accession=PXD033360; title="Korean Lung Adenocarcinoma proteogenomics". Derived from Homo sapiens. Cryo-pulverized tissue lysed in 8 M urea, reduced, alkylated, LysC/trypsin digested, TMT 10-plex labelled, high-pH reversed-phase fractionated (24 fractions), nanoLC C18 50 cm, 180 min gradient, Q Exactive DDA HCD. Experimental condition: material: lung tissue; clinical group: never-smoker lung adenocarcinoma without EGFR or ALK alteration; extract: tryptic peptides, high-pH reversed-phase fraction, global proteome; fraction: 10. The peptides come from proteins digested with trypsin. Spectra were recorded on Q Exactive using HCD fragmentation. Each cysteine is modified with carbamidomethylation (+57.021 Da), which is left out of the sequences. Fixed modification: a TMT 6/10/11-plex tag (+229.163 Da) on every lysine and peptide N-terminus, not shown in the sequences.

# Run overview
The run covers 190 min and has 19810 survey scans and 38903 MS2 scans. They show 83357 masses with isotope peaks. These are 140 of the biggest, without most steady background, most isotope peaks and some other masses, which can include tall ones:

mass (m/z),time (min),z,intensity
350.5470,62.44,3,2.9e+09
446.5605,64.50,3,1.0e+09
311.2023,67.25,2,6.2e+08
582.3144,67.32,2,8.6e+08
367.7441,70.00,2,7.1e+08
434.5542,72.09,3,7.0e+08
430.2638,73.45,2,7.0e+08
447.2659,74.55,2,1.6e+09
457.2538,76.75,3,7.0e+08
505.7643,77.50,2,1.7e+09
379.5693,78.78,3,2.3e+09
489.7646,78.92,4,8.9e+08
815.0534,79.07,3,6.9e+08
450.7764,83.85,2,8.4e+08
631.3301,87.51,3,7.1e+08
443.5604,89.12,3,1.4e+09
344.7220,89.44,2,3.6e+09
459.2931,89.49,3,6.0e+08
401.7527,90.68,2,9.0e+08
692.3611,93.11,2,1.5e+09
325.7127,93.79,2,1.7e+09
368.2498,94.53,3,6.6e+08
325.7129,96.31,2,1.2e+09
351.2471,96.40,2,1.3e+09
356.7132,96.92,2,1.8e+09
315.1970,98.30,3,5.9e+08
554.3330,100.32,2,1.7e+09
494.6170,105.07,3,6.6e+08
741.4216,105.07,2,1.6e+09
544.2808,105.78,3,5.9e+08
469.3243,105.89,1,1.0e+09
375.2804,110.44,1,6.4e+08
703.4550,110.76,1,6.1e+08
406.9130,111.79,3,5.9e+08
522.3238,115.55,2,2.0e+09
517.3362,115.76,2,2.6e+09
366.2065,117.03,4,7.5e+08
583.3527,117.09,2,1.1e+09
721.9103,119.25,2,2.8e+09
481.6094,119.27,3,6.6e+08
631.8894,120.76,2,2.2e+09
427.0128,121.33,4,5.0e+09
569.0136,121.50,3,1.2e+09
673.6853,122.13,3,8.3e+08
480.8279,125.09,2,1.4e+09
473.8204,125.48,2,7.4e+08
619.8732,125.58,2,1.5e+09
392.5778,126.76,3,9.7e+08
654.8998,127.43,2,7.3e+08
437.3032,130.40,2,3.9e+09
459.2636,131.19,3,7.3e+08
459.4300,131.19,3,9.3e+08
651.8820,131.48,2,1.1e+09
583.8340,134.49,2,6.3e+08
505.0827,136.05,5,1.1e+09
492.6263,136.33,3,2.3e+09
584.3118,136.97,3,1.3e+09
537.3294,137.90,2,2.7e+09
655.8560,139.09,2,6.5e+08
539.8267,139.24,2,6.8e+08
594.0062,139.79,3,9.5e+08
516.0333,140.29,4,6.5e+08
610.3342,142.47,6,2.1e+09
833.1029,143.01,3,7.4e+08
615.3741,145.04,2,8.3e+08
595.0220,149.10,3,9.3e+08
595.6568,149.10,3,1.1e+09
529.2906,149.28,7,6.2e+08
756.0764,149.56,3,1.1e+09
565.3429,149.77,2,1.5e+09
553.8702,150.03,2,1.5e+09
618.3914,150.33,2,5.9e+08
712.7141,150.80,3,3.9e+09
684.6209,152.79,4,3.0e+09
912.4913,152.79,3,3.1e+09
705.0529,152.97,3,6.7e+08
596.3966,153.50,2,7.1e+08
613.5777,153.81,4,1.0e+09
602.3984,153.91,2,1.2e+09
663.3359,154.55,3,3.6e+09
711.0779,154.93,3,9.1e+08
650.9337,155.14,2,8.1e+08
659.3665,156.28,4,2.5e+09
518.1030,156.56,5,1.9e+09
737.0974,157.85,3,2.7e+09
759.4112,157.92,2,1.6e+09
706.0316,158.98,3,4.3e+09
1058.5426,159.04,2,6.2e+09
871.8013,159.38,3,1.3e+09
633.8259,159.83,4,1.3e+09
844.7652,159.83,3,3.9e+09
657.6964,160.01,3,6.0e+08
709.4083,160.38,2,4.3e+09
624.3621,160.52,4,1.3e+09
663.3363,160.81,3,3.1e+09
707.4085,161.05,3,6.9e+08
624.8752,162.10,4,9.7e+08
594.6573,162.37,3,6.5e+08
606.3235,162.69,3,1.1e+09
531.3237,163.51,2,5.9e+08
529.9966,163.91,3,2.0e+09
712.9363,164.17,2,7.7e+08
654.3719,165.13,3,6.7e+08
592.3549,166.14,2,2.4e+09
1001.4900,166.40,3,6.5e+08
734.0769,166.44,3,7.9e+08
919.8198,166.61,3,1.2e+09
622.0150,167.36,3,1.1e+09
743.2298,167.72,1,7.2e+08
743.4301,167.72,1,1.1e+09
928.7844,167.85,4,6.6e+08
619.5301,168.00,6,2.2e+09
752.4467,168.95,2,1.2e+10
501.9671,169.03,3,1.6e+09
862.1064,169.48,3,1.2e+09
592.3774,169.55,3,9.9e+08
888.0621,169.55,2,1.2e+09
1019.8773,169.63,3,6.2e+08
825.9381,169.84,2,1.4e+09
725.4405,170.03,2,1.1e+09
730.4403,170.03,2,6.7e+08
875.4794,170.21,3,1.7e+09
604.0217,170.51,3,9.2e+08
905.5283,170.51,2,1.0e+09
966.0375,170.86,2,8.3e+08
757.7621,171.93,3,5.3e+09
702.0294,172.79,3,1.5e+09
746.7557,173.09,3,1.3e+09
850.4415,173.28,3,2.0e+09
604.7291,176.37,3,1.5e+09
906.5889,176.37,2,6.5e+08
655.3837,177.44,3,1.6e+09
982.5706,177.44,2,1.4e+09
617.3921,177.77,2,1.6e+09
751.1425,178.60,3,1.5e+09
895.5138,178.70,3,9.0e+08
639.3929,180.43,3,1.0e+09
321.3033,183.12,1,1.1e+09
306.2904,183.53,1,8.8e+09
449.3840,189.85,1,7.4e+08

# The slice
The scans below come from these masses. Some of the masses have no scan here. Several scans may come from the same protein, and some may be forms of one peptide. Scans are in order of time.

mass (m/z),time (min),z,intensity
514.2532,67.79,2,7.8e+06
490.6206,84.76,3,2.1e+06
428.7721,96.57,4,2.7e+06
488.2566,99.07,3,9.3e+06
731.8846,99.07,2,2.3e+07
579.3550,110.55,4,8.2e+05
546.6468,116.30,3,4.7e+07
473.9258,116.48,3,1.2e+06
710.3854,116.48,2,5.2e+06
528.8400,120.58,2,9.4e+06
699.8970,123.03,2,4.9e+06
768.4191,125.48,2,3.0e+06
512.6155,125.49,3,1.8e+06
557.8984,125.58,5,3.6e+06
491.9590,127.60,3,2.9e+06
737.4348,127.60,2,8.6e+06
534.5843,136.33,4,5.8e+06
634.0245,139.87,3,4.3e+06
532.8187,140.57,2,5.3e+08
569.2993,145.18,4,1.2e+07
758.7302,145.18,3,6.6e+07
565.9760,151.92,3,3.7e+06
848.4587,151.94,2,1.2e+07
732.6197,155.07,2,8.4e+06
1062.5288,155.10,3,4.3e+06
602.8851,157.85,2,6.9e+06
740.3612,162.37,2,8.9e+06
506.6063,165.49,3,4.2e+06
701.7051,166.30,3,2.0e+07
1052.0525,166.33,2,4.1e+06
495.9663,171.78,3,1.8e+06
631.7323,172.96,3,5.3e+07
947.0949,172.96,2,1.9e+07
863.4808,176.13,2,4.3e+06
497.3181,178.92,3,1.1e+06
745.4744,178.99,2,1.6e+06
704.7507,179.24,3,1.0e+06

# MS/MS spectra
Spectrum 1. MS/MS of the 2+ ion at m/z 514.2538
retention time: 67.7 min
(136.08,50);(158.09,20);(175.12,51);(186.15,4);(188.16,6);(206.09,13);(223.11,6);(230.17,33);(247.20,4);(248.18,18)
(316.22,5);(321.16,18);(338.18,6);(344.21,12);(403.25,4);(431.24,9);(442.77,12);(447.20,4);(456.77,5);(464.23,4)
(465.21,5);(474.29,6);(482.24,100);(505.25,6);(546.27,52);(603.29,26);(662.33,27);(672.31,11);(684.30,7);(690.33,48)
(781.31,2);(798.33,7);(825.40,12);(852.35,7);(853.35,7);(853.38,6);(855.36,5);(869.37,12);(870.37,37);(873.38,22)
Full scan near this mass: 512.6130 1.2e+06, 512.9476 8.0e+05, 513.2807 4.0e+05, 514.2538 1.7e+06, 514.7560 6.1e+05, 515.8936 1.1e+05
Proposed sequence: NSDGSYR (confidence 99%)
Assigned peaks: 175.12 is y1; 338.18 is y2; 482.24 is y4; 684.30 is y6; 344.21 is b1; 431.24 is b2; 546.27 is b3; 603.29 is b4; 690.33 is b5; 853.38 is b6; 158.09 is y1-NH3; 321.16 is y2-NH3; 464.23 is y4-H2O; 465.21 is y4-NH3; 672.31 is b5-H2O; 316.22 is a1; 403.25 is a2; 662.33 is a5; 825.40 is a6; 505.25 is prec-H2O^2; 136.08 is immonium Y; 230.17 is tag ion

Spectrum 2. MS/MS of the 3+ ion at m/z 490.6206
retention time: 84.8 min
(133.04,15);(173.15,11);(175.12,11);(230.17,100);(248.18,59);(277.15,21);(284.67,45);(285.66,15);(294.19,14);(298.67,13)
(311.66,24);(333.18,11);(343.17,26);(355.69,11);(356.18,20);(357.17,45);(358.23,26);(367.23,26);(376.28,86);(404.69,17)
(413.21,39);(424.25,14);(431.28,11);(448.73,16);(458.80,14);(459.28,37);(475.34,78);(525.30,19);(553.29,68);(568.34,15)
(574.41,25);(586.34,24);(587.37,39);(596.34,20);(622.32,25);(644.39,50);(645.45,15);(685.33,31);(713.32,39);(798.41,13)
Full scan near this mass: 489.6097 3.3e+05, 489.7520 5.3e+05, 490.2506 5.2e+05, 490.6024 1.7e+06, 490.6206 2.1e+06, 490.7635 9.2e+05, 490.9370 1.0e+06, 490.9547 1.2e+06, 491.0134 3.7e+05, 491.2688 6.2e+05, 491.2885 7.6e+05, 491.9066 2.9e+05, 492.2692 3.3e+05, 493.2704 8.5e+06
Proposed sequence: QTHNN(deam)AVVK (confidence 75%) or QTHN(deam)NAVVK (confidence 25%)
Localization is not certain.
Assigned peaks for the leading candidate: 376.28 is y1; 475.34 is y2; 574.41 is y3; 645.45 is y4; 358.23 is b1; 459.28 is b2; 596.34 is b3; 298.67 is b3^2; 355.69 is b4^2; 413.21 is b5^2; 448.73 is b6^2; 404.69 is b5-NH3^2; 431.28 is a2; 568.34 is a3; 230.17 is tag ion

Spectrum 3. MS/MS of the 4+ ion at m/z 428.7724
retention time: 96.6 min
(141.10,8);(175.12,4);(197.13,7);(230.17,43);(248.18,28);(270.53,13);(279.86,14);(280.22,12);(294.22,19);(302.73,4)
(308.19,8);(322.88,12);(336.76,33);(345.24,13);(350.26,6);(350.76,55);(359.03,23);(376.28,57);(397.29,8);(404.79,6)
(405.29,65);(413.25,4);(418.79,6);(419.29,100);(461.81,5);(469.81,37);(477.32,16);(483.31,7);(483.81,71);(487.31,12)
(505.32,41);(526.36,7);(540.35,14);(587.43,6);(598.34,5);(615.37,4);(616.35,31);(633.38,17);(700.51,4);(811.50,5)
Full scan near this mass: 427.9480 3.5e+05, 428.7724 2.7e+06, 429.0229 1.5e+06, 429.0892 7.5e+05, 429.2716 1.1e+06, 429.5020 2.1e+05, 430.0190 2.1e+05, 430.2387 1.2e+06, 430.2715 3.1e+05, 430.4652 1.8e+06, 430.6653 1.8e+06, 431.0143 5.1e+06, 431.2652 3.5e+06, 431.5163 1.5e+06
Proposed sequence: KLHELQEK (confidence 99%)
Assigned peaks: 376.28 is y1; 505.32 is y2; 633.38 is y3; 587.43 is b1; 294.22 is b1^2; 700.51 is b2; 350.76 is b2^2; 419.29 is b3^2; 279.86 is b3^3; 483.81 is b4^2; 322.88 is b4^3; 540.35 is b5^2; 487.31 is y2-H2O; 615.37 is y3-H2O; 616.35 is y3-NH3; 308.19 is y3-H2O^2; 230.17 is tag ion

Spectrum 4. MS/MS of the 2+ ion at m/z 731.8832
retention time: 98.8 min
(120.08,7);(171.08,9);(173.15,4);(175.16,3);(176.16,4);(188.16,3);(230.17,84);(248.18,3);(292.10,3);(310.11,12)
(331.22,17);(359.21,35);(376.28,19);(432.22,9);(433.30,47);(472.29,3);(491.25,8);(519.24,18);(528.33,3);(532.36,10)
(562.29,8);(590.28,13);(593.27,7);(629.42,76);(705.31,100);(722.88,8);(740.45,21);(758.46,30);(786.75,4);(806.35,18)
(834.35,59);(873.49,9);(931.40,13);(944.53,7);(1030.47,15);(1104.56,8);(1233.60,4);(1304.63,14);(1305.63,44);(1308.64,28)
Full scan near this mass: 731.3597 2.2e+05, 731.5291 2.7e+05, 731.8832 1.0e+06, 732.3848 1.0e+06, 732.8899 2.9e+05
Proposed sequence: ECADEPVGK (confidence 99%)
Assigned peaks: 376.28 is y1; 433.30 is y2; 532.36 is y3; 629.42 is y4; 758.46 is y5; 873.49 is y6; 944.53 is y7; 1104.56 is y8; 359.21 is b1; 519.24 is b2; 590.28 is b3; 705.31 is b4; 834.35 is b5; 931.40 is b6; 1030.47 is b7; 740.45 is y5-H2O; 331.22 is a1; 491.25 is a2; 562.29 is a3; 806.35 is a5; 722.88 is prec-H2O^2; 230.17 is tag ion

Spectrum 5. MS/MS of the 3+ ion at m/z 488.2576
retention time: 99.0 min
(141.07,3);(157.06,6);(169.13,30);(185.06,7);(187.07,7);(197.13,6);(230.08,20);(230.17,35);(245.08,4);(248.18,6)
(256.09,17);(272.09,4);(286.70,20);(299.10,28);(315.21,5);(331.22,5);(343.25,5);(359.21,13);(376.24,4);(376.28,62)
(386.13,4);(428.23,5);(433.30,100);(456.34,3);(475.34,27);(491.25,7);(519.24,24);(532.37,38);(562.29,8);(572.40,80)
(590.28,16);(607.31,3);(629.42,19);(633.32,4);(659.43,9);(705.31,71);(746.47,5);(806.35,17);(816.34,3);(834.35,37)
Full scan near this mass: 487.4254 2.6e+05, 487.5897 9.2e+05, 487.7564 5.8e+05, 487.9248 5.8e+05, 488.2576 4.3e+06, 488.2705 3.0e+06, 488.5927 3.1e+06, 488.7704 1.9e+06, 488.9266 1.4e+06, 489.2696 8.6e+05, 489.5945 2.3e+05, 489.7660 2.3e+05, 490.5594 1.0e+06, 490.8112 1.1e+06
The same neutral mass as scan 4, in a different charge state and at about the same time. Shared peaks include that scan's b2, b3, b4, b5, y1, y2, y3 and y4.
Proposed sequence: ECADEPVGK (confidence 99%)
Assigned peaks: 376.28 is y1; 433.30 is y2; 532.37 is y3; 629.42 is y4; 315.21 is y4^2; 359.21 is b1; 519.24 is b2; 590.28 is b3; 705.31 is b4; 834.35 is b5; 816.34 is b5-H2O; 331.22 is a1; 491.25 is a2; 562.29 is a3; 806.35 is a5; 169.13 is int PV-CO; 187.07 is int AD; 197.13 is int PV; 245.08 is int DE; 230.17 is tag ion

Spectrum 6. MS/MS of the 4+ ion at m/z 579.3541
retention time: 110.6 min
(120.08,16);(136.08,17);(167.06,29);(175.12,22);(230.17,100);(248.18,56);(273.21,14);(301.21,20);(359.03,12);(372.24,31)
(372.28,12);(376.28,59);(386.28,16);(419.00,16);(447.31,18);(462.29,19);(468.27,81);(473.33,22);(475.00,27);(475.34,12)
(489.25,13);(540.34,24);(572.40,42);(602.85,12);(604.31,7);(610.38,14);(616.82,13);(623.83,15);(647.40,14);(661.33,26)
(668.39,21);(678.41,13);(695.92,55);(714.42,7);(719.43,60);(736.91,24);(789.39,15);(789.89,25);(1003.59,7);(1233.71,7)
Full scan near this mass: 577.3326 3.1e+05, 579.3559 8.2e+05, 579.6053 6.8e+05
Proposed sequence: AAPAQVRPPSPGNIRPVK via the M+1 peak (confidence 99%)
Assigned peaks: 376.28 is y1; 475.34 is y2; 572.40 is y3; 647.40 is y10^2; 695.92 is y11^2; 301.21 is b1; 372.24 is b2; 540.34 is b4; 668.39 is b5; 462.29 is b7^2; 602.85 is b10^2; 736.91 is b13^2; 1003.59 is b8-NH3; 273.21 is a1; 230.17 is tag ion

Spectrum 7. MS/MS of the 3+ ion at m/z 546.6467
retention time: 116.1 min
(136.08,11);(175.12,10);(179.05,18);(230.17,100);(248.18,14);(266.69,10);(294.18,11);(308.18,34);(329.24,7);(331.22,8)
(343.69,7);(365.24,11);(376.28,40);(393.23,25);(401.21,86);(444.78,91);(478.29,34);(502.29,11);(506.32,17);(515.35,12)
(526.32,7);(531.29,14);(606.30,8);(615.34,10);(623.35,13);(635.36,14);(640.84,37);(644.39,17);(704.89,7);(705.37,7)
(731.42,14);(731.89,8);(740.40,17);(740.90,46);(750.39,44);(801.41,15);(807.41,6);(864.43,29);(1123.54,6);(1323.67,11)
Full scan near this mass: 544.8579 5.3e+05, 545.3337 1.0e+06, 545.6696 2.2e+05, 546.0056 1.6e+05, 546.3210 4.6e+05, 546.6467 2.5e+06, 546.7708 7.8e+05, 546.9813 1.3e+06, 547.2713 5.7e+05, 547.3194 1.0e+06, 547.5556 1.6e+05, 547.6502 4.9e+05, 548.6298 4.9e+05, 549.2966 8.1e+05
Proposed sequence: YLEDGGLERK (confidence 99%)
Assigned peaks: 376.28 is y1; 266.69 is y2^2; 444.78 is y6^2; 502.29 is y7^2; 623.35 is y9^2; 393.23 is b1; 506.32 is b2; 635.36 is b3; 750.39 is b4; 807.41 is b5; 864.43 is b6; 515.35 is y2-NH3; 644.39 is y3-NH3; 365.24 is a1; 136.08 is immonium Y; 230.17 is tag ion

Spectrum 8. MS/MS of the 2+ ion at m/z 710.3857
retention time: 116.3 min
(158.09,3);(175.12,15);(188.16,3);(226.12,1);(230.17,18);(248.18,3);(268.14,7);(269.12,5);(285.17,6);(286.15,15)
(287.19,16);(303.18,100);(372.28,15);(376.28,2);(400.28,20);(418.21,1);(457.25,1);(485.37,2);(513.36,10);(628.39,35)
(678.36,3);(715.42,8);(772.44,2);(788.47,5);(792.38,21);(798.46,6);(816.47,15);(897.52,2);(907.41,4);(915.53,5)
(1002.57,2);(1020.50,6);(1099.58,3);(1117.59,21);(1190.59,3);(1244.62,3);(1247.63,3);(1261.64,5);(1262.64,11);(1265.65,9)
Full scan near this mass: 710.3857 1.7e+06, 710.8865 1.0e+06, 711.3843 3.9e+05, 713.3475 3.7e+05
Proposed sequence: GIIDSTVSDQR (confidence 99%)
Assigned peaks: 175.12 is y1; 303.18 is y2; 418.21 is y3; 792.38 is y7; 907.41 is y8; 1020.50 is y9; 287.19 is b1; 400.28 is b2; 513.36 is b3; 628.39 is b4; 715.42 is b5; 816.47 is b6; 915.53 is b7; 1002.57 is b8; 1117.59 is b9; 158.09 is y1-NH3; 285.17 is y2-H2O; 286.15 is y2-NH3; 798.46 is b6-H2O; 897.52 is b7-H2O; 1099.58 is b9-H2O; 372.28 is a2; 485.37 is a3; 788.47 is a6; 230.17 is tag ion

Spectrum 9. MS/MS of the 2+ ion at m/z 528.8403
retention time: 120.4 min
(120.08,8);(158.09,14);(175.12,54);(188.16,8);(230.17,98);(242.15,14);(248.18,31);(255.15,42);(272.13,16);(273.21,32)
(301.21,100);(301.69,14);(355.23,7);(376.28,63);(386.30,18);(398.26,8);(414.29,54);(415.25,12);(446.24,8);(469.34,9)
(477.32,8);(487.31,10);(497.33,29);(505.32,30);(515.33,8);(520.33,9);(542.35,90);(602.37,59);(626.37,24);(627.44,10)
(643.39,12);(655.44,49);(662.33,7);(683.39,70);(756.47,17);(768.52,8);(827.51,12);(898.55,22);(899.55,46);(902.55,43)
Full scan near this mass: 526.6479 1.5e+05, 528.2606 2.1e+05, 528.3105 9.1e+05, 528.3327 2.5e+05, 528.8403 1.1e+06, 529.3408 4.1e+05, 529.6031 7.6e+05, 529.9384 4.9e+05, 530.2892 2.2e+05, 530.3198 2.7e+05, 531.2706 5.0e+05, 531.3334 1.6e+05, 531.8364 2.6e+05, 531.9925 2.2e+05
Proposed sequence: AIQIINR (confidence 99%)
Assigned peaks: 175.12 is y1; 515.33 is y4; 643.39 is y5; 756.47 is y6; 301.21 is b1; 414.29 is b2; 542.35 is b3; 655.44 is b4; 768.52 is b5; 158.09 is y1-NH3; 272.13 is y2-NH3; 273.21 is a1; 386.30 is a2; 627.44 is a4; 520.33 is prec-NH3^2; 242.15 is int IQ; 355.23 is int IQI; 230.17 is tag ion

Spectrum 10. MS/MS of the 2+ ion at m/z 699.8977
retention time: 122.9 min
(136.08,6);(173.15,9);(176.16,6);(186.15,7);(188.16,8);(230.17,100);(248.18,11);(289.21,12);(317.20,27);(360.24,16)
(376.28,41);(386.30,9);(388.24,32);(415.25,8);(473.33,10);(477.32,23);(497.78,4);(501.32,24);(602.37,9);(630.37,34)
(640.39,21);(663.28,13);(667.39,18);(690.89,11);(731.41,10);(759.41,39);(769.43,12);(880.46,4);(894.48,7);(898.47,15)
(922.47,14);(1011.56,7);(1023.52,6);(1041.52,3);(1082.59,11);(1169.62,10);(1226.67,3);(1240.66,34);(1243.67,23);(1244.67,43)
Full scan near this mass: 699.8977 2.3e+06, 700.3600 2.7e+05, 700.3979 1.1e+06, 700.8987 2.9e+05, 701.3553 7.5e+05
Proposed sequence: SALEEYTK (confidence 99%)
Assigned peaks: 376.28 is y1; 477.32 is y2; 640.39 is y3; 769.43 is y4; 898.47 is y5; 1011.56 is y6; 1082.59 is y7; 317.20 is b1; 388.24 is b2; 501.32 is b3; 630.37 is b4; 759.41 is b5; 922.47 is b6; 1023.52 is b7; 880.46 is y5-H2O; 289.21 is a1; 360.24 is a2; 473.33 is a3; 602.37 is a4; 731.41 is a5; 894.48 is a6; 690.89 is prec-H2O^2; 136.08 is immonium Y; 230.17 is tag ion

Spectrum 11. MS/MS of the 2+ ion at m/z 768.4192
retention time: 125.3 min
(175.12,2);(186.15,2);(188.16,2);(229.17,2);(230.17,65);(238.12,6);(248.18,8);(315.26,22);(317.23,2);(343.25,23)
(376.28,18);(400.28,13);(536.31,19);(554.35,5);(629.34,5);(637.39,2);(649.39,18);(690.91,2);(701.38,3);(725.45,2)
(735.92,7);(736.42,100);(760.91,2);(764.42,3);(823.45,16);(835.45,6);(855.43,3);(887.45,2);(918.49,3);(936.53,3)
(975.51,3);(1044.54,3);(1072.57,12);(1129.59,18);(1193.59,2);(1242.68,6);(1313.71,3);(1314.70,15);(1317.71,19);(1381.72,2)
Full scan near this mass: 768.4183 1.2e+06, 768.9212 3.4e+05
Proposed sequence: LGPGM(ox)ADICK (confidence 99%)
Assigned peaks: 376.28 is y1; 536.31 is y2; 649.39 is y3; 764.42 is y4; 835.45 is y5; 1193.59 is y9; 343.25 is b1; 400.28 is b2; 554.35 is b4; 701.38 is b5; 887.45 is b7; 918.49 is y6-CH4SO; 975.51 is y7-CH4SO; 1072.57 is y8-CH4SO; 1129.59 is y9-CH4SO; 637.39 is b5-CH4SO; 823.45 is b7-CH4SO; 936.53 is b8-CH4SO; 315.26 is a1; 736.42 is prec-CH4SO^2; 230.17 is tag ion

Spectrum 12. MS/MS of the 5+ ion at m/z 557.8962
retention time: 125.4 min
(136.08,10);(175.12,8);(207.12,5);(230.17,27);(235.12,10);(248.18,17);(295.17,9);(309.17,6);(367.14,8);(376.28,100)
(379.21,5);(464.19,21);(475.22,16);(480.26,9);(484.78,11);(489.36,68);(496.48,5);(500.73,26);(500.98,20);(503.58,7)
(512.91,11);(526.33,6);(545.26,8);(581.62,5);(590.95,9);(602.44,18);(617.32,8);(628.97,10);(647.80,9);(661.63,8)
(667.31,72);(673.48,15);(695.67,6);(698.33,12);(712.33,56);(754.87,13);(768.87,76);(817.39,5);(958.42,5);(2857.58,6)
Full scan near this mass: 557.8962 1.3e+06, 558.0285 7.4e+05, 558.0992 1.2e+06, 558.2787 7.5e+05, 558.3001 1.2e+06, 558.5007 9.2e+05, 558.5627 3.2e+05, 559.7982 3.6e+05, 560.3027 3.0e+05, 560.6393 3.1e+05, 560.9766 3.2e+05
Proposed sequence: YSHYNERDEIPHNDIALLK (confidence 90%)
Assigned peaks: 376.28 is y1; 489.36 is y2; 602.44 is y3; 673.48 is y4; 480.26 is b2; 617.32 is b3; 309.17 is b3^2; 647.80 is b8^2; 712.33 is b9^2; 475.22 is b9^3; 768.87 is b10^2; 512.91 is b10^3; 817.39 is b11^2; 545.26 is b11^3; 590.95 is b12^3; 628.97 is b13^3; 667.31 is b14^3; 207.12 is int PH-CO; 235.12 is int PH; 367.14 is int HND; 464.19 is int PHND; 136.08 is immonium Y; 230.17 is tag ion

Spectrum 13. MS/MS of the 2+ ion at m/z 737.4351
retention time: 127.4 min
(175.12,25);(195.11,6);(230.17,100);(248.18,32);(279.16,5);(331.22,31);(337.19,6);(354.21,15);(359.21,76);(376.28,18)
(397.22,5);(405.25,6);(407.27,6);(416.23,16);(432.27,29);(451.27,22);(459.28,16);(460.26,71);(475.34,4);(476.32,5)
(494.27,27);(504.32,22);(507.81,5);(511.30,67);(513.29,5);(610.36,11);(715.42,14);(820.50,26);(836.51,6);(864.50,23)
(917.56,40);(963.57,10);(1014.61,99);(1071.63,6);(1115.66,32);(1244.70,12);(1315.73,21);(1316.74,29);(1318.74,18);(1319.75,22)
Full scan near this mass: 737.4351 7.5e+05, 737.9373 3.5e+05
Proposed sequence: ETPPPLVPPAAR (confidence 99%)
Assigned peaks: 175.12 is y1; 511.30 is y5; 610.36 is y6; 820.50 is y8; 917.56 is y9; 459.28 is y9^2; 1014.61 is y10; 507.81 is y10^2; 1115.66 is y11; 359.21 is b1; 460.26 is b2; 864.50 is b6; 963.57 is b7; 397.22 is y4-NH3; 494.27 is y5-NH3; 331.22 is a1; 432.27 is a2; 836.51 is a6; 195.11 is int PP; 337.19 is int PPAA; 405.25 is int PPPL; 407.27 is int PPLV; 504.32 is int PPPLV; 230.17 is tag ion

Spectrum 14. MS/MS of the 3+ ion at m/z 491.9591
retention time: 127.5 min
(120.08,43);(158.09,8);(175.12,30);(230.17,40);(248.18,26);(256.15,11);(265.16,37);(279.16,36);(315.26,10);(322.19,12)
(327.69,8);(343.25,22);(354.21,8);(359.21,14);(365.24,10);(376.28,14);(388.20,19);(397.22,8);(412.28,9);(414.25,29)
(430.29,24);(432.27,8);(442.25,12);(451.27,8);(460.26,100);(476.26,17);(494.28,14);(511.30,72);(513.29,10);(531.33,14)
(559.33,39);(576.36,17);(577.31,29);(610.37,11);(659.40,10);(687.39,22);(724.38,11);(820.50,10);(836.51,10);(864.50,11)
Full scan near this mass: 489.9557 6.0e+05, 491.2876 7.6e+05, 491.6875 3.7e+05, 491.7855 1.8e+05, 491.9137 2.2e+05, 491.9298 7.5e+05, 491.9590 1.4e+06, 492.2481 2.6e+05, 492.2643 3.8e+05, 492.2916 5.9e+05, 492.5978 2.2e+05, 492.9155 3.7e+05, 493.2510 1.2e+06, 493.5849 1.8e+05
The same neutral mass as scan 13, in a different charge state and at about the same time. Recurring here: scan 13's b1, b2, b6, y1, y5, y6 and y8.
Proposed sequence: ETPPPLVPPAAR (confidence 99%)
Assigned peaks: 175.12 is y1; 414.25 is y4; 511.30 is y5; 256.15 is y5^2; 610.37 is y6; 820.50 is y8; 359.21 is b1; 460.26 is b2; 864.50 is b6; 158.09 is y1-NH3; 397.22 is y4-NH3; 494.28 is y5-NH3; 442.25 is b2-H2O; 432.27 is a2; 836.51 is a6; 230.17 is tag ion

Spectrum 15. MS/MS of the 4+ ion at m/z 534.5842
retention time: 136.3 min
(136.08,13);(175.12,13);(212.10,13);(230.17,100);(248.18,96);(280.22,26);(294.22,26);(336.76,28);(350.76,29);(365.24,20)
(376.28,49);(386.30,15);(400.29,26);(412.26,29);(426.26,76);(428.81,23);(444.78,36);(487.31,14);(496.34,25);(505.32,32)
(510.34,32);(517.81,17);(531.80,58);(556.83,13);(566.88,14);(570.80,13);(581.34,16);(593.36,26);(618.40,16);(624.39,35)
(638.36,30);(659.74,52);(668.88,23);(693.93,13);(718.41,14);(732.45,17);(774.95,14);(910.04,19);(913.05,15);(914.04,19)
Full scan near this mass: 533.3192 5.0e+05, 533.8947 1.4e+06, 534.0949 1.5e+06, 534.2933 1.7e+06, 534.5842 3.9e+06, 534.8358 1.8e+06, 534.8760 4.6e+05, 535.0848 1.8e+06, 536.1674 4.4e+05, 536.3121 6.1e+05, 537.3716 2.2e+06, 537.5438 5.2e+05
Proposed sequence: KLVGYLDRNLEK (confidence 99%)
Assigned peaks: 376.28 is y1; 505.32 is y2; 618.40 is y3; 732.45 is y4; 444.78 is y5^2; 668.88 is y9^2; 718.41 is y10^2; 774.95 is y11^2; 294.22 is b1^2; 350.76 is b2^2; 400.29 is b3^2; 428.81 is b4^2; 510.34 is b5^2; 566.88 is b6^2; 624.39 is b7^2; 487.31 is y2-H2O; 693.93 is b8-NH3^2; 136.08 is immonium Y; 230.17 is tag ion

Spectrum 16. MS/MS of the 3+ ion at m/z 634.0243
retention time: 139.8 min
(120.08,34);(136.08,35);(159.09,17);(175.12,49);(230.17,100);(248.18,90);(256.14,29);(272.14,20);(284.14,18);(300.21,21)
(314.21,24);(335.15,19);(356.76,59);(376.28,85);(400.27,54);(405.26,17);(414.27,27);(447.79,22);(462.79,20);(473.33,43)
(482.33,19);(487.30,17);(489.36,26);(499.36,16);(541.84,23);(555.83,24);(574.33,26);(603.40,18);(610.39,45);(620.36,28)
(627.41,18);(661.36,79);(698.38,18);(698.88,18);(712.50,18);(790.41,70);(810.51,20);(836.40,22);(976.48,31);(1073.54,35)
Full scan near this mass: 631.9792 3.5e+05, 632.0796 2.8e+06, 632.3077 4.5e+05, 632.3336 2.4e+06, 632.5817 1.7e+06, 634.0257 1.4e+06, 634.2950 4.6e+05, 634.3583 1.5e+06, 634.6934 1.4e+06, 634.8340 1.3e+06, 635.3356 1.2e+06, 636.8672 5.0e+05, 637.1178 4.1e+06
Proposed sequence: RLQLSPWESSVVNR (confidence 99%)
Assigned peaks: 175.12 is y1; 487.30 is y4; 574.33 is y5; 661.36 is y6; 790.41 is y7; 976.48 is y8; 1073.54 is y9; 499.36 is b2; 627.41 is b3; 314.21 is b3^2; 414.27 is b5^2; 462.79 is b6^2; 555.83 is b7^2; 620.36 is b8^2; 272.14 is y2-NH3; 482.33 is b2-NH3; 610.39 is b3-NH3; 810.51 is b5-NH3; 405.26 is b5-H2O^2; 698.38 is b10-H2O^2; 256.14 is int PW-CO; 284.14 is int PW; 159.09 is immonium W; 230.17 is tag ion; 698.88 is b10-H2O^2 isotope

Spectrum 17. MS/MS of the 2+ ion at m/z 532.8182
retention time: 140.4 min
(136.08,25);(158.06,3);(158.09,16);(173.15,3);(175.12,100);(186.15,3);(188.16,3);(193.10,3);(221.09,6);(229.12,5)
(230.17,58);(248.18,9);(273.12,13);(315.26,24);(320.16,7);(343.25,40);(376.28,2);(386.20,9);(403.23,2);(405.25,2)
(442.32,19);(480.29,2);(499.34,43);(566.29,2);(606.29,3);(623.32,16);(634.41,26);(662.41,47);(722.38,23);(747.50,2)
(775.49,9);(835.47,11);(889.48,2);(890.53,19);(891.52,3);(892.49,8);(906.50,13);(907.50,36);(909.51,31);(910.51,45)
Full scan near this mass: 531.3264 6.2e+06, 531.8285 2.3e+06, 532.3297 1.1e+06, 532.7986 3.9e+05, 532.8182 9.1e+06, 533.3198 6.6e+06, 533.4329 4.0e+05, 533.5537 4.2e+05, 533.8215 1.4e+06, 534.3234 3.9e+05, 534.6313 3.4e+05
Proposed sequence: LVGYLDR (confidence 99%)
Assigned peaks: 175.12 is y1; 403.23 is y3; 566.29 is y4; 623.32 is y5; 722.38 is y6; 343.25 is b1; 442.32 is b2; 499.34 is b3; 662.41 is b4; 775.49 is b5; 890.53 is b6; 158.09 is y1-NH3; 273.12 is y2-NH3; 386.20 is y3-NH3; 606.29 is y5-NH3; 315.26 is a1; 634.41 is a4; 747.50 is a5; 193.10 is int GY-CO; 221.09 is int GY; 229.12 is int LD; 320.16 is int VGY; 136.08 is immonium Y; 230.17 is tag ion

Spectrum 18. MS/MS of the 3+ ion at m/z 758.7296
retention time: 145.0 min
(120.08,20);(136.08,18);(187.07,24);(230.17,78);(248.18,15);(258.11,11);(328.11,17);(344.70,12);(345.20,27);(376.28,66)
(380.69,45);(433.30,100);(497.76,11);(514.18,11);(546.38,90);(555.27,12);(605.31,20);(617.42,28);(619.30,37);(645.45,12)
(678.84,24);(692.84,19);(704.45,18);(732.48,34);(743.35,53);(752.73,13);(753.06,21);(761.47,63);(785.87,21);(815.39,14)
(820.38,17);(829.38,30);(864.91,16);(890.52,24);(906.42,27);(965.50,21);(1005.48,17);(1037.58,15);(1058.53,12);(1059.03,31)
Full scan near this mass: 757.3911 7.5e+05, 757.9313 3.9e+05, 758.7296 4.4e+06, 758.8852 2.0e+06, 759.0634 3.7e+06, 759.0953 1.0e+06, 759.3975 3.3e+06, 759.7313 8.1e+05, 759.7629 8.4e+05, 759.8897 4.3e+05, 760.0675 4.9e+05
Proposed sequence: DSGRDYVSQFEGSALGK (confidence 99%)
Assigned peaks: 376.28 is y1; 433.30 is y2; 546.38 is y3; 617.42 is y4; 704.45 is y5; 761.47 is y6; 890.52 is y7; 1037.58 is y8; 965.50 is y16^2; 345.20 is b1; 380.69 is b5^2; 555.27 is b8^2; 619.30 is b9^2; 692.84 is b10^2; 785.87 is b12^2; 829.38 is b13^2; 864.91 is b14^2; 743.35 is b5-NH3; 906.42 is b6-NH3; 1005.48 is b7-NH3; 820.38 is b13-H2O^2; 752.73 is prec-H2O^3; 753.06 is prec-NH3^3; 187.07 is int EG; 120.08 is immonium F; 136.08 is immonium Y; 230.17 is tag ion

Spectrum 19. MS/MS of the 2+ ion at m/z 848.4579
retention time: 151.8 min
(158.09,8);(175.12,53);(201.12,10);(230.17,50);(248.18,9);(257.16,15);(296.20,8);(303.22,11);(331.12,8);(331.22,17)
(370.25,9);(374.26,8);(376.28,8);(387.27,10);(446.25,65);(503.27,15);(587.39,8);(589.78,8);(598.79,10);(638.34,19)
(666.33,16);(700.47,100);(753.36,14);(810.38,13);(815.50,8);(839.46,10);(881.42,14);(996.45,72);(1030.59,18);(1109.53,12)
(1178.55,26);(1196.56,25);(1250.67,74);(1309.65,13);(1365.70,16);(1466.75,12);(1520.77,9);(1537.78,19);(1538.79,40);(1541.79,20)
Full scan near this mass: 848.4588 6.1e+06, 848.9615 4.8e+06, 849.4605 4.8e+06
Proposed sequence: TDGYSGADISIIVR (confidence 99%)
Assigned peaks: 175.12 is y1; 387.27 is y3; 587.39 is y5; 700.47 is y6; 815.50 is y7; 1030.59 is y10; 1250.67 is y12; 1365.70 is y13; 331.22 is b1; 446.25 is b2; 503.27 is b3; 666.33 is b4; 753.36 is b5; 810.38 is b6; 881.42 is b7; 996.45 is b8; 1109.53 is b9; 1196.56 is b10; 1309.65 is b11; 158.09 is y1-NH3; 257.16 is y2-NH3; 370.25 is y3-NH3; 1178.55 is b10-H2O; 303.22 is a1; 638.34 is a4; 839.46 is prec-H2O^2; 201.12 is int IS; 331.12 is int SGAD; 230.17 is tag ion

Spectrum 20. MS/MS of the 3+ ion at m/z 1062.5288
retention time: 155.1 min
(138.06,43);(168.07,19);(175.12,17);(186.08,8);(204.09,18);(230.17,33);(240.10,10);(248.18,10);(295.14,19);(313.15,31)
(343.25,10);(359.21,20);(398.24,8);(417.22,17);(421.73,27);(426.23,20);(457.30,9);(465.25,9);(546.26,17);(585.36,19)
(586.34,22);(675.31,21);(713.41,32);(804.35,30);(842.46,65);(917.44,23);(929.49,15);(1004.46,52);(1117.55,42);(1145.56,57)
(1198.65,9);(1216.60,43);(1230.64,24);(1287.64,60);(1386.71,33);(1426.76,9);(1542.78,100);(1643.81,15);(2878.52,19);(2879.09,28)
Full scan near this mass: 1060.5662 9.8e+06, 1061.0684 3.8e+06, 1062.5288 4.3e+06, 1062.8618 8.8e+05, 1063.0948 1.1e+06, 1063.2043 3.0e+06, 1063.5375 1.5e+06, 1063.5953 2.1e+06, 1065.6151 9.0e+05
Proposed sequence: INQQESTDAAVQEPSQLISLEEENQR (confidence 99%)
Assigned peaks: 175.12 is y1; 417.22 is y3; 546.26 is y4; 675.31 is y5; 804.35 is y6; 917.44 is y7; 1004.46 is y8; 1117.55 is y9; 1230.64 is y10; 1542.78 is y13; 343.25 is b1; 457.30 is b2; 585.36 is b3; 713.41 is b4; 842.46 is b5; 929.49 is b6; 1145.56 is b8; 1216.60 is b9; 1287.64 is b10; 1386.71 is b11; 1643.81 is b13; 295.14 is int PSQ-H2O; 313.15 is int PSQ; 426.23 is int PSQL; 230.17 is tag ion

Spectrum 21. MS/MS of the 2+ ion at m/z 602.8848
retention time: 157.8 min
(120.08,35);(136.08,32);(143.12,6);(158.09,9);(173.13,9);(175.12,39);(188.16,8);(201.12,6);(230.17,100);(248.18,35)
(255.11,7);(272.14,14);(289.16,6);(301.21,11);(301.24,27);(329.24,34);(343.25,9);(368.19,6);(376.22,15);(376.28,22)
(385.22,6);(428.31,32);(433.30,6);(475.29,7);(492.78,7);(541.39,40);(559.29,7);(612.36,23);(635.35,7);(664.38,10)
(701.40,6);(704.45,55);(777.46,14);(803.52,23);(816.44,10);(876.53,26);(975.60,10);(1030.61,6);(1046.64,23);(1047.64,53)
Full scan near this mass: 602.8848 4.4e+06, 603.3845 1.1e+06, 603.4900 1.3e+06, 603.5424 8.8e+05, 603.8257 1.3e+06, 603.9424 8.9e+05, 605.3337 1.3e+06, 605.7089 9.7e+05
Proposed sequence: VVLYVLNR (confidence 99%)
Assigned peaks: 175.12 is y1; 289.16 is y2; 664.38 is y5; 777.46 is y6; 876.53 is y7; 329.24 is b1; 428.31 is b2; 541.39 is b3; 704.45 is b4; 803.52 is b5; 158.09 is y1-NH3; 272.14 is y2-NH3; 385.22 is y3-NH3; 301.24 is a1; 376.22 is int VLY; 475.29 is int VLYV; 136.08 is immonium Y; 230.17 is tag ion

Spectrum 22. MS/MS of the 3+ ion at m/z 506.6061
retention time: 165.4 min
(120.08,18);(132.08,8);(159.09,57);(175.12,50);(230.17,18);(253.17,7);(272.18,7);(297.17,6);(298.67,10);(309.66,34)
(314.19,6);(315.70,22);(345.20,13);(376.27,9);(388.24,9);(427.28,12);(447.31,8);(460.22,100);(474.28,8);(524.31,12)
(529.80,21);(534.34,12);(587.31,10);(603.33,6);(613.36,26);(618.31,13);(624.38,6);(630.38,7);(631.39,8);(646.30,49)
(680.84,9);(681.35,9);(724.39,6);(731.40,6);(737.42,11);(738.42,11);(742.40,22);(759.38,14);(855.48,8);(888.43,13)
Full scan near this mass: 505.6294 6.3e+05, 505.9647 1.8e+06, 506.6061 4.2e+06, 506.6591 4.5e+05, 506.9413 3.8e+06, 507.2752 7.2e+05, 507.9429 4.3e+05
Proposed sequence: DDWLEWLRR (confidence 99%)
Assigned peaks: 175.12 is y1; 630.38 is y4; 315.70 is y4^2; 529.80 is y7^2; 587.31 is y8^2; 345.20 is b1; 460.22 is b2; 646.30 is b3; 888.43 is b5; 314.19 is y2-NH3; 427.28 is y3-NH3; 613.36 is y4-NH3; 742.40 is y5-NH3; 855.48 is y6-NH3; 618.31 is a3; 159.09 is immonium W; 230.17 is tag ion

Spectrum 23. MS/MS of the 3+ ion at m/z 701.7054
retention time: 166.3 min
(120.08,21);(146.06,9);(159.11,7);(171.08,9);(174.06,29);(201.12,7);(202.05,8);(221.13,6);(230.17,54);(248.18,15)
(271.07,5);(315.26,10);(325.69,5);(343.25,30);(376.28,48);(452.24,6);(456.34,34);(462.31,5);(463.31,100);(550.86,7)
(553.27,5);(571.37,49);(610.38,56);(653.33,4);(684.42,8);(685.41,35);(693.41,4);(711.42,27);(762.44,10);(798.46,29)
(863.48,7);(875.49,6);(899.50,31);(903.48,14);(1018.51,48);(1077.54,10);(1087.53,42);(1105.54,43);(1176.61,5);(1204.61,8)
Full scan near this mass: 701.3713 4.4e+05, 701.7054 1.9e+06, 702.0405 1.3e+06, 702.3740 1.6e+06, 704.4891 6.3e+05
Proposed sequence: LLDNW(diox)DSVTSTFSK (confidence 90%)
Assigned peaks: 376.28 is y1; 463.31 is y2; 610.38 is y3; 711.42 is y4; 798.46 is y5; 899.50 is y6; 343.25 is b1; 456.34 is b2; 571.37 is b3; 685.41 is b4; 903.48 is b5; 1018.51 is b6; 1105.54 is b7; 1204.61 is b8; 693.41 is y4-H2O; 1087.53 is b7-H2O; 315.26 is a1; 875.49 is a5; 1077.54 is a7; 1176.61 is a8; 201.12 is int VT; 120.08 is immonium F; 230.17 is tag ion

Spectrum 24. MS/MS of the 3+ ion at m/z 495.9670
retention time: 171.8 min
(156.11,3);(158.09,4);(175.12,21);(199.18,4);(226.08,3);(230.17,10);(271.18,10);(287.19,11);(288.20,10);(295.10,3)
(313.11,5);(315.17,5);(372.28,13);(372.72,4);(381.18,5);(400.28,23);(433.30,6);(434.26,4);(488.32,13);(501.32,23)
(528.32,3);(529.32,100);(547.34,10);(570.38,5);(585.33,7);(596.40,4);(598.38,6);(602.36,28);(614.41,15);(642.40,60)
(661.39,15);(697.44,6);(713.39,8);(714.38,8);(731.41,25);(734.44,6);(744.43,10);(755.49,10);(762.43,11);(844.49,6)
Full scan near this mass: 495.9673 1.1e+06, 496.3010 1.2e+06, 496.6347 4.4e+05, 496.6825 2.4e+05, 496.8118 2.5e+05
Proposed sequence: GLELLENSLLR (confidence 99%)
Assigned peaks: 175.12 is y1; 288.20 is y2; 488.32 is y4; 602.36 is y5; 731.41 is y6; 844.49 is y7; 287.19 is b1; 400.28 is b2; 529.32 is b3; 642.40 is b4; 755.49 is b5; 158.09 is y1-NH3; 271.18 is y2-NH3; 585.33 is y5-NH3; 713.39 is y6-H2O; 714.38 is y6-NH3; 372.28 is a2; 501.32 is a3; 614.41 is a4; 315.17 is int NSL; 230.17 is tag ion

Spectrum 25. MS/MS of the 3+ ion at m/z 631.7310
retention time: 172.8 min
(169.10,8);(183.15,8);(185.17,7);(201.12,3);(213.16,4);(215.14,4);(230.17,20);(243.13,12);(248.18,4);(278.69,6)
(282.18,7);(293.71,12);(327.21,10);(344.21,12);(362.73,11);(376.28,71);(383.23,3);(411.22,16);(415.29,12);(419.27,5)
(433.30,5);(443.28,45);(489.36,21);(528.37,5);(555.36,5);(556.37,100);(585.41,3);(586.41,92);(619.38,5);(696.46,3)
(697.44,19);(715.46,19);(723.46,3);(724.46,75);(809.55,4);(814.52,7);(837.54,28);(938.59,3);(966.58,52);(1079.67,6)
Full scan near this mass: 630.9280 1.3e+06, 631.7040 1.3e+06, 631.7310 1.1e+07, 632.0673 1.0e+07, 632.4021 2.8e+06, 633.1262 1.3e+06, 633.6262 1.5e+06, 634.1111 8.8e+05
Proposed sequence: NVIPALELVEPIK (confidence 99%)
Assigned peaks: 376.28 is y1; 489.36 is y2; 586.41 is y3; 293.71 is y3^2; 715.46 is y4; 814.52 is y5; 344.21 is b1; 443.28 is b2; 556.37 is b3; 724.46 is b5; 837.54 is b6; 966.58 is b7; 1079.67 is b8; 697.44 is y4-H2O; 415.29 is a2; 528.37 is a3; 696.46 is a5; 809.55 is a6; 938.59 is a7; 169.10 is int PA; 185.17 is int VI-CO; 213.16 is int VI; 215.14 is int LE-CO; 243.13 is int LE; 282.18 is int IPA; 411.22 is int PALE; 230.17 is tag ion

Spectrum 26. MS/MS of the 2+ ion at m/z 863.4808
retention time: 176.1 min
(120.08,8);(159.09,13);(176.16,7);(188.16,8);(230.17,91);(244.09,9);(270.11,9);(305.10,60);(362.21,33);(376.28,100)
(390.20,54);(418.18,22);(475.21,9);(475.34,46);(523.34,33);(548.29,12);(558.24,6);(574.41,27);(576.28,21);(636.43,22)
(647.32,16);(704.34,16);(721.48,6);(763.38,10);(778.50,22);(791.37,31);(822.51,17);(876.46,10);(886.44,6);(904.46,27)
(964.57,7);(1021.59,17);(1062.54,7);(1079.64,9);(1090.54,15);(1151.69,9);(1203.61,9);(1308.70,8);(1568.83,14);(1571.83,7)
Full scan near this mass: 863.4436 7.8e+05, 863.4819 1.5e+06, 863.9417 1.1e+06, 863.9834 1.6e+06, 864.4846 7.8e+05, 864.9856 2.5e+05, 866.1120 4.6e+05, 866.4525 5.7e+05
Proposed sequence: CWAGSLWLFK (confidence 99%)
Assigned peaks: 376.28 is y1; 523.34 is y2; 636.43 is y3; 822.51 is y4; 1079.64 is y7; 390.20 is b1; 576.28 is b2; 647.32 is b3; 704.34 is b4; 791.37 is b5; 904.46 is b6; 1090.54 is b7; 1203.61 is b8; 886.44 is b6-H2O; 362.21 is a1; 548.29 is a2; 763.38 is a5; 876.46 is a6; 1062.54 is a7; 120.08 is immonium F; 159.09 is immonium W; 230.17 is tag ion

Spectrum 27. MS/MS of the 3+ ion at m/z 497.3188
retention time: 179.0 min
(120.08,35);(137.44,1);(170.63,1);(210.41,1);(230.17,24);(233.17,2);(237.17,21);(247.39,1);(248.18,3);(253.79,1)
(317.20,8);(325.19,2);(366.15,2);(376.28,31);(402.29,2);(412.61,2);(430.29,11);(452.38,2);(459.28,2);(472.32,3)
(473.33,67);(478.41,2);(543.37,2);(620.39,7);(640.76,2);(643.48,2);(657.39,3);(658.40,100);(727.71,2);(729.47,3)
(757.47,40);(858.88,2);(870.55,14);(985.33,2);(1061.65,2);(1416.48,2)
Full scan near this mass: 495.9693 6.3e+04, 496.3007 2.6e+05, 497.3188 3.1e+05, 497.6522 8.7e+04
Proposed sequence: SILDVLFPK (confidence 99%)
Assigned peaks: 376.28 is y1; 473.33 is y2; 237.17 is y2^2; 620.39 is y3; 317.20 is b1; 430.29 is b2; 543.37 is b3; 658.40 is b4; 757.47 is b5; 870.55 is b6; 402.29 is a2; 729.47 is a5; 120.08 is immonium F; 230.17 is tag ion

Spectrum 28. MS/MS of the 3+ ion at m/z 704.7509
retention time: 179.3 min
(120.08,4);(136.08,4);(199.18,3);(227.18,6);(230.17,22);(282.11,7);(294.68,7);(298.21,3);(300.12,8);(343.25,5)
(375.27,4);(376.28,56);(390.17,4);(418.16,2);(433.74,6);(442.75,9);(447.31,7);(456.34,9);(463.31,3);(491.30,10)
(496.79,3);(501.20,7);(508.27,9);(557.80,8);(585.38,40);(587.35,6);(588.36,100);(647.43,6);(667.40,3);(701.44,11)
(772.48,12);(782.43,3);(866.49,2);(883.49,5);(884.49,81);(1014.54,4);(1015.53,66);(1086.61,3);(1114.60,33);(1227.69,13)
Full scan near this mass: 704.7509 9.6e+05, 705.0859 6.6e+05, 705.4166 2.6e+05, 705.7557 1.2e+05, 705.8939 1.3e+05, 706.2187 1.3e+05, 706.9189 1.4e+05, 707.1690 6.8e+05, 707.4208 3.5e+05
Proposed sequence: LLEPSDMVLLAIPDK (confidence 99%)
Assigned peaks: 376.28 is y1; 491.30 is y2; 588.36 is y3; 294.68 is y3^2; 701.44 is y4; 772.48 is y5; 343.25 is b1; 456.34 is b2; 585.38 is b3; 884.49 is b6; 1015.53 is b7; 1114.60 is b8; 1227.69 is b9; 866.49 is b6-H2O; 1086.61 is a8; 199.18 is int LL-CO; 227.18 is int LL; 282.11 is int PSD-H2O; 298.21 is int LLA; 300.12 is int PSD; 230.17 is tag ion

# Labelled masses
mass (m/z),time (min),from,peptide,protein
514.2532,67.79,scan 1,NSDGSYR,ATP2B1
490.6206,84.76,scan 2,QTHNN(deam)AVVK (site uncertain),HK1
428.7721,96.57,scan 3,KLHELQEK,APOA1
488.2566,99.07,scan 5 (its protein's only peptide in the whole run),ECADEPVGK,GLG1 (rests on one peptide)
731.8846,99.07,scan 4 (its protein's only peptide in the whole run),ECADEPVGK,GLG1 (rests on one peptide)
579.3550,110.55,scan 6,AAPAQVRPPSPGNIRPVK via the M+1 peak,MAP7
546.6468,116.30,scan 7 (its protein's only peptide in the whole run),YLEDGGLERK,EPHX1 (rests on one peptide)
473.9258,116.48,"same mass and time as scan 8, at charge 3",GIIDSTVSDQR,ATP2B1
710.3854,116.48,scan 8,GIIDSTVSDQR,ATP2B1
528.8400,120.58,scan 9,AIQIINR,MTOR
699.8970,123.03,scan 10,SALEEYTK,APOA1
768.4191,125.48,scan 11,LGPGM(ox)ADICK,PSAP
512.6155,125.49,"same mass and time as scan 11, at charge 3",LGPGM(ox)ADICK,PSAP
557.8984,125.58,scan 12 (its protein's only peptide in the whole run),YSHYNERDEIPHNDIALLK,HABP2 (rests on one peptide)
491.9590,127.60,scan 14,ETPPPLVPPAAR,WDR77
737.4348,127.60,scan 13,ETPPPLVPPAAR,WDR77
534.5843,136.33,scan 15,KLVGYLDRNLEK,PSAP
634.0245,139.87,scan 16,RLQLSPWESSVVNR,MAP7
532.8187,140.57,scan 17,LVGYLDR,PSAP
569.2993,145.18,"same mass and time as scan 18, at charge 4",DSGRDYVSQFEGSALGK,APOA1
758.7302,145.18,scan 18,DSGRDYVSQFEGSALGK,APOA1
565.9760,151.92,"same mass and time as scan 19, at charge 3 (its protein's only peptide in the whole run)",TDGYSGADISIIVR,VPS4B (rests on one peptide)
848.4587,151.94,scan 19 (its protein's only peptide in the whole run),TDGYSGADISIIVR,VPS4B (rests on one peptide)
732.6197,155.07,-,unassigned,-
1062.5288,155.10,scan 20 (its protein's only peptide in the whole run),INQQESTDAAVQEPSQLISLEEENQR,ICA1 (rests on one peptide)
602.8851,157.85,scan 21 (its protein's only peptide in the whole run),VVLYVLNR,FAM169A (rests on one peptide)
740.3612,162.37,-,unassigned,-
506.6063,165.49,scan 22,DDWLEWLRR,MTOR
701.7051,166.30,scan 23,LLDNW(diox)DSVTSTFSK,APOA1
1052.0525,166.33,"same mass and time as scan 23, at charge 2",LLDNW(diox)DSVTSTFSK,APOA1
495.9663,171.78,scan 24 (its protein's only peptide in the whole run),GLELLENSLLR,GLMN (rests on one peptide)
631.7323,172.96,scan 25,NVIPALELVEPIK,PSAP
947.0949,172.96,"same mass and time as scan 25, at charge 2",NVIPALELVEPIK,PSAP
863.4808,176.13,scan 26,CWAGSLWLFK,WDR77
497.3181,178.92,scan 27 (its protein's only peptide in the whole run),SILDVLFPK,TRANK1 (rests on one peptide)
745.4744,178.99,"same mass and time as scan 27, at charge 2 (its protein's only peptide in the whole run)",SILDVLFPK,TRANK1 (rests on one peptide)
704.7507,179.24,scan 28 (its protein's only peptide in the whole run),LLEPSDMVLLAIPDK,EHBP1 (rests on one peptide)

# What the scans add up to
- Scans 1 and 8: 2 peptides of Plasma membrane calcium-transporting ATPase 1 (ATP2B1, P20020). These scans cover residues 591-597 and 779-789 of its 1220 residues.
- Scans 3, 10, 18 and 23: 4 peptides of Apolipoprotein A-I (APOA1, P02647). These scans cover residues 48-64, 70-83, 157-164 and 255-262 of its 267 residues.
- Scans 6 and 16: 2 peptides of Ensconsin (MAP7, Q14244). These scans cover residues 215-228 and 356-373 of its 749 residues.
- Scans 9 and 22: 2 peptides of Serine/threonine-protein kinase mTOR (MTOR, P42345). These scans cover residues 1278-1286 and 2497-2503 of its 2549 residues.
- Scans 11, 15, 17 and 25: 4 peptides of Prosaposin (PSAP, P07602). These scans cover residues 233-242, 291-303 and 414-425 of its 524 residues.
- Scans 13, 14 and 26: 2 peptides of Methylosome protein WDR77 (WDR77, Q9BQA1). These scans cover residues 4-15 and 53-62 of its 342 residues.